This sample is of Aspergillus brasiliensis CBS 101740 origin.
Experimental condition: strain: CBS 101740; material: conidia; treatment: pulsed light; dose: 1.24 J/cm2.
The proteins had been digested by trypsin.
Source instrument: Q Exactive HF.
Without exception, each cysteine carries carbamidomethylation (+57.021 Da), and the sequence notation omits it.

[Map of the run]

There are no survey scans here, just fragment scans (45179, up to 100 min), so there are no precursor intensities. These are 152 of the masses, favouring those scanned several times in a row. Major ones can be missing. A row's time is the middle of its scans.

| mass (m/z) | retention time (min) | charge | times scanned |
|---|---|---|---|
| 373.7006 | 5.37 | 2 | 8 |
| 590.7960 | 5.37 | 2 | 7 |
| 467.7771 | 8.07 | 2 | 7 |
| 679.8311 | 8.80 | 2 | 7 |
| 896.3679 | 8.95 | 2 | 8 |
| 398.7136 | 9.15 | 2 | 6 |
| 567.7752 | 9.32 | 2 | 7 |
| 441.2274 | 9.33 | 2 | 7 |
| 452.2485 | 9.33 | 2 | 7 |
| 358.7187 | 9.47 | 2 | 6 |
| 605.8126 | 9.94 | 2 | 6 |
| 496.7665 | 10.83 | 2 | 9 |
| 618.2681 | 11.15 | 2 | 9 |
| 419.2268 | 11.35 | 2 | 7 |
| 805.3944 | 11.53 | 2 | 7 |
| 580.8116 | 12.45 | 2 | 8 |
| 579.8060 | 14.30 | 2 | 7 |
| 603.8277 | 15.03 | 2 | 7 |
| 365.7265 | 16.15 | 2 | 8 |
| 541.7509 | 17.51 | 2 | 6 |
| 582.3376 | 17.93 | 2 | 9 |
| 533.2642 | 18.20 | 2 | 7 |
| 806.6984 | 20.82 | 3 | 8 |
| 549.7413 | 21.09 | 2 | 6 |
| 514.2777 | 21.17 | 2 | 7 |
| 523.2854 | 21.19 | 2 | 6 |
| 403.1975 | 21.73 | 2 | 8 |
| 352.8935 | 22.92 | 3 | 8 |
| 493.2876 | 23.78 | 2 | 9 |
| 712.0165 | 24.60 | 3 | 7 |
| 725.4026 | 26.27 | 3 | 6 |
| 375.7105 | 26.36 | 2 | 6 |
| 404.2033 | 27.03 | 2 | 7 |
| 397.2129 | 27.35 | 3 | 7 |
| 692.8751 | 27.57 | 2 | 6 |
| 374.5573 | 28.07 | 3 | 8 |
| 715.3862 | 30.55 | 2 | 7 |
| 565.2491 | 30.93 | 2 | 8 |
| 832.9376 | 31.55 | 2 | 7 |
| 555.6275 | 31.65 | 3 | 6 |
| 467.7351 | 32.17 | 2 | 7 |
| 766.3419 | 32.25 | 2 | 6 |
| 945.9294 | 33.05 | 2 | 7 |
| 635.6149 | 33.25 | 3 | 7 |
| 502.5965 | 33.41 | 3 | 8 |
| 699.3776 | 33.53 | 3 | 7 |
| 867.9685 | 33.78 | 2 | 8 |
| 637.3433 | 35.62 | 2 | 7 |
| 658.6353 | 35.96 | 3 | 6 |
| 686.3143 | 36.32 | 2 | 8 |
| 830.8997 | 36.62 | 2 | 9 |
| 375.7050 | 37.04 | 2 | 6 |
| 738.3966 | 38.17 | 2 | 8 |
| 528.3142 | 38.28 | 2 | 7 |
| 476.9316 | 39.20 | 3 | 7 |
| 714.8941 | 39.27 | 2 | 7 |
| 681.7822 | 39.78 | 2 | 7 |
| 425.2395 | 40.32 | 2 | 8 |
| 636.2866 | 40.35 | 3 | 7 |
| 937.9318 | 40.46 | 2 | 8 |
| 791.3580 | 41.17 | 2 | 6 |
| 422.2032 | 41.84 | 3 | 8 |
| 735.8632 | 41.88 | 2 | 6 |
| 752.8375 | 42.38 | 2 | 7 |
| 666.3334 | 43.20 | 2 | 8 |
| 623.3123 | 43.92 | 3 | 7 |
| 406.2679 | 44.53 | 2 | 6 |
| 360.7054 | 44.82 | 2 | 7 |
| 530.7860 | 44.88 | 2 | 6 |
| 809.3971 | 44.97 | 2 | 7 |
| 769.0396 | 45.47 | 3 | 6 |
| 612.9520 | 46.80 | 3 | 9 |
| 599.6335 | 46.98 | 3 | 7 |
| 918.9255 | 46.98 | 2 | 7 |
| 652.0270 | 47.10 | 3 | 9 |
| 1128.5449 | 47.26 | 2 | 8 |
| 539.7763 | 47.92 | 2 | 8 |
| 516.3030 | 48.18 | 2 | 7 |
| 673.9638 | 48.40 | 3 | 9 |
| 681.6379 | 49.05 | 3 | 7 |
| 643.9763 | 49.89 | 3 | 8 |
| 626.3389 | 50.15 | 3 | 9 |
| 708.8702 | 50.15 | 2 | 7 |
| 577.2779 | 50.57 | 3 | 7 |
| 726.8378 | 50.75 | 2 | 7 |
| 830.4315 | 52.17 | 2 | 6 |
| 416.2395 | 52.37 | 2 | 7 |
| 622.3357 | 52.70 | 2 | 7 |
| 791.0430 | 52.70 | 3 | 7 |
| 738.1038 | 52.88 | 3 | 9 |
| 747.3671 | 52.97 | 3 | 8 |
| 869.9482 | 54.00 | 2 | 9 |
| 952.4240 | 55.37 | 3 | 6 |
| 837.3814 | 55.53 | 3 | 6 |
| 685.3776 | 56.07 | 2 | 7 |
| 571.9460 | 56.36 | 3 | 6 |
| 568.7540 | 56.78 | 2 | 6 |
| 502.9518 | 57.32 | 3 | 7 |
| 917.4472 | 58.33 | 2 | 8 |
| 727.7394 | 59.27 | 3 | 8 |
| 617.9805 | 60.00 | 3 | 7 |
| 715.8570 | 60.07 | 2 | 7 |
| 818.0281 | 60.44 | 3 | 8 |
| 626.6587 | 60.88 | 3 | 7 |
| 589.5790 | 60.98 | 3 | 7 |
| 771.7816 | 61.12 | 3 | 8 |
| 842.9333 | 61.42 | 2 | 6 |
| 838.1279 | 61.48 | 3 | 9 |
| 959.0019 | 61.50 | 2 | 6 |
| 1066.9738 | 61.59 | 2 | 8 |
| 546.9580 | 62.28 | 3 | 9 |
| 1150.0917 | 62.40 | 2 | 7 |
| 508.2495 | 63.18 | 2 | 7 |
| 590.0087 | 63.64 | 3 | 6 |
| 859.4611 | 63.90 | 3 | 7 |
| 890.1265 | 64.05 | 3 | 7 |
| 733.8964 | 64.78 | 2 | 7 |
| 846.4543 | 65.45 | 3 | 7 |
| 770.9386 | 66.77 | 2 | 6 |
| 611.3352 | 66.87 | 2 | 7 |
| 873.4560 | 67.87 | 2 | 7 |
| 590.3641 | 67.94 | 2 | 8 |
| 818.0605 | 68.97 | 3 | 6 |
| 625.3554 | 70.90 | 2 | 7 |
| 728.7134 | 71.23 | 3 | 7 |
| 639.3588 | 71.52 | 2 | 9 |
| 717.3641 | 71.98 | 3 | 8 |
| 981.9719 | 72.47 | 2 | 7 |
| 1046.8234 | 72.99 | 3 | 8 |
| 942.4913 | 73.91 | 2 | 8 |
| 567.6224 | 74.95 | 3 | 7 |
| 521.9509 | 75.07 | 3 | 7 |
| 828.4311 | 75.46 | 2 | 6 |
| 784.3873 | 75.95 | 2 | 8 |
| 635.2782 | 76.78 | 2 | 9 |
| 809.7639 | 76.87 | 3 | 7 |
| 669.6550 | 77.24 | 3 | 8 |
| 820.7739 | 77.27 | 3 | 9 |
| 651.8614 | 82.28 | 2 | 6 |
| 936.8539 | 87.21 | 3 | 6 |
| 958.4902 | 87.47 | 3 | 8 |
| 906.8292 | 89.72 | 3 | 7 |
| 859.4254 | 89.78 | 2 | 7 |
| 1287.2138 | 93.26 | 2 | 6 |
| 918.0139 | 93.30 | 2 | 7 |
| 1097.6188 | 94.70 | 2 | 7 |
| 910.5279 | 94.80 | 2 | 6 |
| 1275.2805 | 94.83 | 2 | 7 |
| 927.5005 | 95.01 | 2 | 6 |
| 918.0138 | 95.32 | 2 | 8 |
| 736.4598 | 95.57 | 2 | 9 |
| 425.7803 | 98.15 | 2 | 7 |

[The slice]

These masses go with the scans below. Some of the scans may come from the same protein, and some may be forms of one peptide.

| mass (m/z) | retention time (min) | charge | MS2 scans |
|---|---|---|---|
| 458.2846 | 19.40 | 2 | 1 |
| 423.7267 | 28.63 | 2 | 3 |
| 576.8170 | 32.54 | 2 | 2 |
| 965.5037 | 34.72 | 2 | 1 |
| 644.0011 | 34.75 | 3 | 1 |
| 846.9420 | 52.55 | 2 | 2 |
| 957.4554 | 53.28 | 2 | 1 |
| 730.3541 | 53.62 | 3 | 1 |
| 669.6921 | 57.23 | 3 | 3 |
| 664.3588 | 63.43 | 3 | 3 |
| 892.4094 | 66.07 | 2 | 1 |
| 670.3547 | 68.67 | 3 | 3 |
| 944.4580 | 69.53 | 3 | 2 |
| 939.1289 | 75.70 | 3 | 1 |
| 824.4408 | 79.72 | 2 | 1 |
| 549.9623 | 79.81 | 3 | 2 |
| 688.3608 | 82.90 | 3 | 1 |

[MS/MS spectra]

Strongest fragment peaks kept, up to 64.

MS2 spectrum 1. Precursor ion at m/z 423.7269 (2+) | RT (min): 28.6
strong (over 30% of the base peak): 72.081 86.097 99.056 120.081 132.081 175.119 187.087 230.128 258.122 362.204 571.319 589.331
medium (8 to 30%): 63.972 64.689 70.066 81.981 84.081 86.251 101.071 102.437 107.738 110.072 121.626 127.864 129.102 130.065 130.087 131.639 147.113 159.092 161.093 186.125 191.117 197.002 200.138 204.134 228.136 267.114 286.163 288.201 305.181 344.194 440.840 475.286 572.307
Best candidate: AWNLGTGK
Reliability: near certain, 99%
Protein: UDP-glucose 4-epimerase (ASPBRDRAFT_190464, A0A1L9UZN8)
Explained peaks: immonium K-17 84.081; immonium L/I 86.097; y1-18 129.102; y1-17 130.087; y1 147.113; immonium W 159.092; y2-18 186.125; int NL-28 200.138; y2 204.134; int NL 228.136; a2 230.128; b2 258.122; y6-18(2+) 286.163; y3 305.181; y4-18 344.194; y4 362.204; y5 475.286; y6-18 571.319; y6-17 572.307; y6 589.331

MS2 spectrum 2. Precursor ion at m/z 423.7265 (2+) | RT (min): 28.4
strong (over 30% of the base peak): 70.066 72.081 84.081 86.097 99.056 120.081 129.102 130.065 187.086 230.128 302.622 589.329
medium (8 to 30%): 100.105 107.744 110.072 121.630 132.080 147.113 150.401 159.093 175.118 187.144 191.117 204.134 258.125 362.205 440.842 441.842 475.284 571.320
The same precursor as scan 1 and at about the same time. The peaks in common include scan 1's b2, y1, y2, y4, y5 and y6.
Best candidate: AWNLGTGK
Reliability: near certain, 99%
Protein: UDP-glucose 4-epimerase (ASPBRDRAFT_190464, A0A1L9UZN8)
Explained peaks: immonium K-17 84.081; immonium L/I 86.097; y1-18 129.102; y1 147.113; immonium W 159.093; y2 204.134; a2 230.128; b2 258.125; y4 362.205; y5 475.284; y6-18 571.320; y6 589.329

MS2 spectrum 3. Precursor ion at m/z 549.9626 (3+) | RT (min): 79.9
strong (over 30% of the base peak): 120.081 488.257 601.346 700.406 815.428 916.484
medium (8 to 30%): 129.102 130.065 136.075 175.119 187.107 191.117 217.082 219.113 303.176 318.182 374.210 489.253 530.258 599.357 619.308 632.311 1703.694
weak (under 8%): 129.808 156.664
Best candidate: FAVETAITDVINAQR
Reliability: near certain, 99%
Protein: UDP-glucose 4-epimerase (ASPBRDRAFT_190464, A0A1L9UZN8)
Explained peaks: immonium F 120.081; y1 175.119; a2 191.117; int TD 217.082; b2 219.113; y2 303.176; b3 318.182; y3 374.210; y4 488.257; b5-18 530.258; y5 601.346; b6 619.308; y6 700.406; y7 815.428; y8 916.484

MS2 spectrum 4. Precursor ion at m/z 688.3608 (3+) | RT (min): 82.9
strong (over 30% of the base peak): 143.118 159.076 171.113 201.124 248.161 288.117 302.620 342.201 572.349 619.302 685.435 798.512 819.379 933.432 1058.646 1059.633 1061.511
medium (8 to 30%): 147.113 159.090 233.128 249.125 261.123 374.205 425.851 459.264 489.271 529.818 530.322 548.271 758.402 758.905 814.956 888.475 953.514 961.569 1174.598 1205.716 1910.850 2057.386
Best candidate: SAEFLLDLLKNAEANADTK
Reliability: near certain, 99%
Protein: Large ribosomal subunit protein uL22 (ASPBRDRAFT_63028, A0A1L9URT7)
Explained peaks: y1 147.113; b2 159.076; y2 248.161; b3 288.117; int LLD 342.201; int FLLD 489.271; b5 548.271; y6 619.302; b14(2+) 758.402; b14(2+) M+1 758.905; y15(2+) 814.956; y8 819.379; y16(2+) 888.475; y9 933.432; y10 1061.511; y11 1174.598

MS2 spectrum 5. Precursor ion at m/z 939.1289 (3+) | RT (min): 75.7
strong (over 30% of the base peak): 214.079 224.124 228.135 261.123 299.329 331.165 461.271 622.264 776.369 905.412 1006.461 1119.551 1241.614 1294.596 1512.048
Best candidate: INPYMTNPCHIELILTEGEESVQK
Reliability: very likely, 90%
Protein: Large ribosomal subunit protein uL22 (ASPBRDRAFT_63028, A0A1L9URT7)
Explained peaks: b2 228.135; int PY 261.123; y4 461.271; y7 776.369; y8 905.412; y9 1006.461; y10 1119.551

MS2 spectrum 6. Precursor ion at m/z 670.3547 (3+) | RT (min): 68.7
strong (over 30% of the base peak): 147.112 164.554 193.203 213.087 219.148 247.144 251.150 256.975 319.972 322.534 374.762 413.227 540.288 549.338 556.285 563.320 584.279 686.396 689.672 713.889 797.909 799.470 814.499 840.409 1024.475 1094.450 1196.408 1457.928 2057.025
Best candidate: VFEAHPDIDSVIHFAALK
Reliability: very likely, 90%
Protein: UDP-glucose 4-epimerase (ASPBRDRAFT_190464, A0A1L9UZN8)
Explained peaks: y1 147.112; a2 219.148; b2 247.144; y5 549.338; a5 556.285; b5 584.279; y6 686.396; b9 1024.475

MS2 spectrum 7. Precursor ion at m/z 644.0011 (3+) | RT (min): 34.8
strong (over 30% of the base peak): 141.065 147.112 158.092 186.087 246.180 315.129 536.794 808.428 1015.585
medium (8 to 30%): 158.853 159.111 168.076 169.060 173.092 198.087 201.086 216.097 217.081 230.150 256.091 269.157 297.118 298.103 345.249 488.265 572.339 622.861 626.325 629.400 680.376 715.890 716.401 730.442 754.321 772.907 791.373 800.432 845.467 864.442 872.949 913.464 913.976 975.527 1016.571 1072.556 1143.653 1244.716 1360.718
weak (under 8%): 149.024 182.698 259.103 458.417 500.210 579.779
Best candidate: NAEANADTKGLDTGNLVVK
Reliability: near certain, 99%
Protein: Large ribosomal subunit protein uL22 (ASPBRDRAFT_63028, A0A1L9URT7)
Explained peaks: y1 147.112; a2 158.092; b2-18 168.076; b2-17 169.060; int AE-28 173.092; b2 186.087; int AE 201.086; int DT 217.081; int TK 230.150; y2 246.180; b3-18 297.118; b3-17 298.103; b3 315.129; y3 345.249; b5 500.210; y11(2+) 572.339; y12(2+) 622.861; y6 629.400; y13(2+) 680.376; y14(2+) 715.890; y7 730.442; y15(2+) 772.907; y16(2+) 808.428; y8 845.467; y17-17(2+) 864.442; y17(2+) 872.949; y10 1015.585; y11 1143.653; y12 1244.716

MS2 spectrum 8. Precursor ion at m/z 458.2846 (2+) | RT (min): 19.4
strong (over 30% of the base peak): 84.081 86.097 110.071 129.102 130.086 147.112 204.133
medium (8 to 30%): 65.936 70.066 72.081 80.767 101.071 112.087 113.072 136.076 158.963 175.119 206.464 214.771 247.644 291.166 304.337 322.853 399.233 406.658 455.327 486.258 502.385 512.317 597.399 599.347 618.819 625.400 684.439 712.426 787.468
Best candidate: RIELISGK
Reliability: near certain, 99%
Protein: UDP-glucose 4-epimerase (ASPBRDRAFT_190464, A0A1L9UZN8)
Explained peaks: immonium K-17 84.081; immonium L/I 86.097; immonium R-17 112.087; y1-18 129.102; y1-17 130.086; y1 147.112; y2 204.133; y3 291.166; b3 399.233; b4 512.317; b5 625.400; a6 684.439; b6 712.426

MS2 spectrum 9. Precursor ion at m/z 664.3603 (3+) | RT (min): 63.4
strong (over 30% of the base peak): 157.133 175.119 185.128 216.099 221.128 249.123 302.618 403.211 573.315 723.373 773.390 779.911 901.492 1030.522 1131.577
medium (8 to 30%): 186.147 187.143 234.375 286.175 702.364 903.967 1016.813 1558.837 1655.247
Best candidate: ALTFLTNVTEKAEAVPMR
Reliability: near certain, 99%
Protein: Large ribosomal subunit protein uL22 (ASPBRDRAFT_63028, A0A1L9URT7)
Explained peaks: a2 157.133; y1 175.119; b2 185.128; int TN 216.099; int TF-28 221.128; int TF 249.123; b3 286.175; y3 403.211; y5 573.315; y6 702.364; y13(2+) 723.373; y7 773.390; y14(2+) 779.911; y8 901.492; y16(2+) 903.967; y9 1030.522; y10 1131.577; y14 1558.837

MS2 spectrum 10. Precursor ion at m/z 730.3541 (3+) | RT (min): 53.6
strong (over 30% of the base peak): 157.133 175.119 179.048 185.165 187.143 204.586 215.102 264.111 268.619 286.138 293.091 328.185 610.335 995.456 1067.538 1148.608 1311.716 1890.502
Best candidate: not identified

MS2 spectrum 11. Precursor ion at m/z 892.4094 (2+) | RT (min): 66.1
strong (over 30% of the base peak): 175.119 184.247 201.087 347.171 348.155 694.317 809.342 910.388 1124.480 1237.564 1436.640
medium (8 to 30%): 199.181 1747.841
Best candidate: AEFAQLDVTDEAGFDR
Reliability: near certain, 99%
Protein: UDP-glucose 4-epimerase (ASPBRDRAFT_190464, A0A1L9UZN8)
Explained peaks: y1 175.119; b2 201.087; int FAQ 347.171; b3 348.155; y6 694.317; y7 809.342; y8 910.388; y10 1124.480; y11 1237.564; y13 1436.640

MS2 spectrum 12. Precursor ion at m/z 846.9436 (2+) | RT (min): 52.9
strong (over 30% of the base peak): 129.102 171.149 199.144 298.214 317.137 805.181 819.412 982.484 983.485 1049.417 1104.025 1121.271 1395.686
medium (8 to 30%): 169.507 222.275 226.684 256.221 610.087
Best candidate: VVVADNLYNSSAEALK
Reliability: very likely, 90%
Protein: UDP-glucose 4-epimerase (ASPBRDRAFT_190464, A0A1L9UZN8)
Explained peaks: y1-18 129.102; a2 171.149; b2 199.144; b3 298.214; y8 819.412; y9 982.484; y9 M+1 983.485; y13 1395.686

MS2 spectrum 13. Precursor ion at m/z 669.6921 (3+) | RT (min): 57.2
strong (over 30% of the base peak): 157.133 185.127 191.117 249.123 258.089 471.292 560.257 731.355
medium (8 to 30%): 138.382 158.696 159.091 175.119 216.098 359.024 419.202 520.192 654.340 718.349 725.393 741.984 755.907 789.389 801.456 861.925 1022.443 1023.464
Compared with scan 9, this peptide measures about 16.00 Da heavier. The peaks in common include scan 9's b2 and y1. Moved by the same mass, divided by the ion's charge: that scan's y3 to 419.202, y6 to 718.349, y7 to 789.389, y13(2+) to 731.355.
Best candidate: ALTFLTNVTEKAEAVPM(ox)R
Reliability: very likely, 90%
Protein: Large ribosomal subunit protein uL22 (ASPBRDRAFT_63028, A0A1L9URT7)
Explained peaks: a2 157.133; y1 175.119; b2 185.127; y3 419.202; y6 718.349; y7-64 725.393; y13(2+) 731.355; y7 789.389

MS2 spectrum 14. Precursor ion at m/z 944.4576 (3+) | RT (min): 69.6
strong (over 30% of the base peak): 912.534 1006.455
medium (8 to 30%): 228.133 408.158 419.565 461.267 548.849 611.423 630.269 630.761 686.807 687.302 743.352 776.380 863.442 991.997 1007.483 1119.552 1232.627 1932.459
Relative to scan 5, this peptide measures about 15.99 Da heavier. The peaks in common include scan 5's b2, y4, y7, y9 and y10.
Best candidate: INPYM(ox)TNPCHIELILTEGEESVQK
Reliability: very likely, 90%
Protein: Large ribosomal subunit protein uL22 (ASPBRDRAFT_63028, A0A1L9URT7)
Explained peaks: b2 228.133; int PYM(ox) 408.158; y4 461.267; y7 776.380; y9 1006.455; y10 1119.552; y11 1232.627

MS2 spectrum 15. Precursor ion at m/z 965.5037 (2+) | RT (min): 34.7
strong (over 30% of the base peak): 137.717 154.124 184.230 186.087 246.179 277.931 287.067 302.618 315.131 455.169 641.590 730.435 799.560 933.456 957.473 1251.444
Same neutral mass as scan 7, at another charge and at about the same time. Shared peaks include scan 7's b2, b3, y2 and y7.
Best candidate: NAEANADTKGLDTGNLVVK
Reliability: toss-up, 60%
Runners-up: another sequence or form, toss-up, 40%
Protein: Large ribosomal subunit protein uL22 (ASPBRDRAFT_63028, A0A1L9URT7), if the peptide is right
Explained peaks: b2 186.087; y2 246.179; b3 315.131; y7 730.435

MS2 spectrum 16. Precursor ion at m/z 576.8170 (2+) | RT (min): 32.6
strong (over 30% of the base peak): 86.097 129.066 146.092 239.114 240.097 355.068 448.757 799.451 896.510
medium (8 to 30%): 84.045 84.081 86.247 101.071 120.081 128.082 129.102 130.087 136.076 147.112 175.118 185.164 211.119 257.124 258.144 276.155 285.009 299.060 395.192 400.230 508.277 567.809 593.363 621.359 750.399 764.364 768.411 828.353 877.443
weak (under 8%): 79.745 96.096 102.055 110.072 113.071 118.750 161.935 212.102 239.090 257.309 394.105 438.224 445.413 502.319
Best candidate: QQPPAELLEK
Reliability: near certain, 99%
Protein: UDP-glucose 4-epimerase (ASPBRDRAFT_190464, A0A1L9UZN8)
Explained peaks: immonium E-18 84.045; immonium K-17 84.081; immonium L/I 86.097; a1 101.071; immonium E 102.055; y1-18 129.102; y1-17 130.087; y1 147.112; b2-18 239.114; b2-17 240.097; b2 257.124; y2-18 258.144; y2 276.155; int PPAE 395.192; y7(2+) 400.230; y8(2+) 448.757; y4 502.319; int PPAEL 508.277; parent-18(2+) 567.809; int PPAELL 621.359; y7 799.451; y8 896.510

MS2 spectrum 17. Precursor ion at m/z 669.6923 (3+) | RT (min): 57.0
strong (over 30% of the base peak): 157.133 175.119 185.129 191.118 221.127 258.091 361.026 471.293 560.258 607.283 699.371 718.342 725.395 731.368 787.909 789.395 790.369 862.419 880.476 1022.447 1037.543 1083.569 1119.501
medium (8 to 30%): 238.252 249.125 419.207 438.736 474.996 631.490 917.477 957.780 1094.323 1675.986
The same precursor as scan 13 and at about the same time. Shared peaks include scan 13's b2, y1, y3, y6, y7 and y13(2+).
Best candidate: ALTFLTNVTEKAEAVPM(ox)R
Reliability: very likely, 90%
Protein: Large ribosomal subunit protein uL22 (ASPBRDRAFT_63028, A0A1L9URT7)
Explained peaks: a2 157.133; y1 175.119; b2 185.129; y3 419.207; y13-64(2+) 699.371; y6 718.342; y7-64 725.395; y13(2+) 731.368; y14(2+) 787.909; y7 789.395; y8 917.477; y10-64 1083.569

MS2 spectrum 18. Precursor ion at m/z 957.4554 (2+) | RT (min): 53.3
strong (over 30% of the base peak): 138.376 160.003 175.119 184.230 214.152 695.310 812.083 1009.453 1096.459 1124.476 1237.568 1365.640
Best candidate: KAEFAQLDVTDEAGFDR picked at isotope +2
Reliability: very likely, 85%
Runners-up: KAEFAQ(deam)LDVTDEAGFDR picked at isotope +1, long shot, 5%
Deamidation and a 13C precursor both add about 1 Da.
Protein: UDP-glucose 4-epimerase (ASPBRDRAFT_190464, A0A1L9UZN8)
Explained peaks (first sequence): y1 175.119; y9 1009.453; y10 1124.476; y11 1237.568; y12 1365.640

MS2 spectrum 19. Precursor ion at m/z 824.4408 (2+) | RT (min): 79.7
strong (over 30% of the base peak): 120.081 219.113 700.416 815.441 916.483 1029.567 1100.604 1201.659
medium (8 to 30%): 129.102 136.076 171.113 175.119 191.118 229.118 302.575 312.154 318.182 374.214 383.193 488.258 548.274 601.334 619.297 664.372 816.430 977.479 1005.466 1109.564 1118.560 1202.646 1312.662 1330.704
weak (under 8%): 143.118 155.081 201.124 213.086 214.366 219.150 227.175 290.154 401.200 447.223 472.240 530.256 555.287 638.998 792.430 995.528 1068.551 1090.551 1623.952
The same neutral mass as scan 3, in a different charge state and at about the same time. Recurring here: scan 3's b3, y1, y3, y4, y5, y6, y7 and y8.
Best candidate: FAVETAITDVINAQR
Reliability: near certain, 99%
Protein: UDP-glucose 4-epimerase (ASPBRDRAFT_190464, A0A1L9UZN8)
Explained peaks: immonium F 120.081; int AV-28 143.118; int AV 171.113; y1 175.119; a2 191.118; int VE-28 201.124; b2 219.113; int VE 229.118; b3 318.182; y3 374.214; int AVET 401.200; b4 447.223; y4 488.258; b5-18 530.256; b5 548.274; y5 601.334; y6 700.416; y7 815.441; y8 916.483; y9 1029.567; y10 1100.604; y11 1201.659; y12 1330.704

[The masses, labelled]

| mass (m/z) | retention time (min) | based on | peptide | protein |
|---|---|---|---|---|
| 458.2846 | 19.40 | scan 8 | RIELISGK | UDP-glucose 4-epimerase (A0A1L9UZN8) |
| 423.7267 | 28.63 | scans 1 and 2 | AWNLGTGK | UDP-glucose 4-epimerase (A0A1L9UZN8) |
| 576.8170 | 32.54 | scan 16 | QQPPAELLEK | UDP-glucose 4-epimerase (A0A1L9UZN8) |
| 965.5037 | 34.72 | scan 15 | NAEANADTKGLDTGNLVVK (uncertain) | Large ribosomal subunit protein uL22 (A0A1L9URT7), if the peptide is right |
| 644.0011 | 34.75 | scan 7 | NAEANADTKGLDTGNLVVK | Large ribosomal subunit protein uL22 (A0A1L9URT7) |
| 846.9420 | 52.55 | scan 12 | VVVADNLYNSSAEALK | UDP-glucose 4-epimerase (A0A1L9UZN8) |
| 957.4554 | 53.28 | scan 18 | KAEFAQLDVTDEAGFDR picked at isotope +2 | UDP-glucose 4-epimerase (A0A1L9UZN8) |
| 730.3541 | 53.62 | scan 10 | unknown | - |
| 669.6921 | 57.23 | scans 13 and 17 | ALTFLTNVTEKAEAVPM(ox)R | Large ribosomal subunit protein uL22 (A0A1L9URT7) |
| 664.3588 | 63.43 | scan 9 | ALTFLTNVTEKAEAVPMR | Large ribosomal subunit protein uL22 (A0A1L9URT7) |
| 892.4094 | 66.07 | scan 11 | AEFAQLDVTDEAGFDR | UDP-glucose 4-epimerase (A0A1L9UZN8) |
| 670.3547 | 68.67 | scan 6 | VFEAHPDIDSVIHFAALK | UDP-glucose 4-epimerase (A0A1L9UZN8) |
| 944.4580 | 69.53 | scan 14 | INPYM(ox)TNPCHIELILTEGEESVQK | Large ribosomal subunit protein uL22 (A0A1L9URT7) |
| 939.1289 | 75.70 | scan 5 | INPYMTNPCHIELILTEGEESVQK | Large ribosomal subunit protein uL22 (A0A1L9URT7) |
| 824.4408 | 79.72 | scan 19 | FAVETAITDVINAQR | UDP-glucose 4-epimerase (A0A1L9UZN8) |
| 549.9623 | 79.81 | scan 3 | FAVETAITDVINAQR | UDP-glucose 4-epimerase (A0A1L9UZN8) |
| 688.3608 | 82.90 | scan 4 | SAEFLLDLLKNAEANADTK | Large ribosomal subunit protein uL22 (A0A1L9URT7) |

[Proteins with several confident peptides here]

- Scans 1, 2, 3, 6, 8, 11, 12, 16, 18 and 19: 8 peptides of UDP-glucose 4-epimerase (ASPBRDRAFT_190464, A0A1L9UZN8). These scans cover residues 30-88, 161-175, 279-286 and 359-368 of its 371 residues.
- Scans 4, 5, 7, 9, 13, 14 and 17: 4 peptides of Large ribosomal subunit protein uL22 (ASPBRDRAFT_63028, A0A1L9URT7). These scans cover residues 163-180, 206-234 and 255-278 of its 305 residues. Scan 15 may belong here too.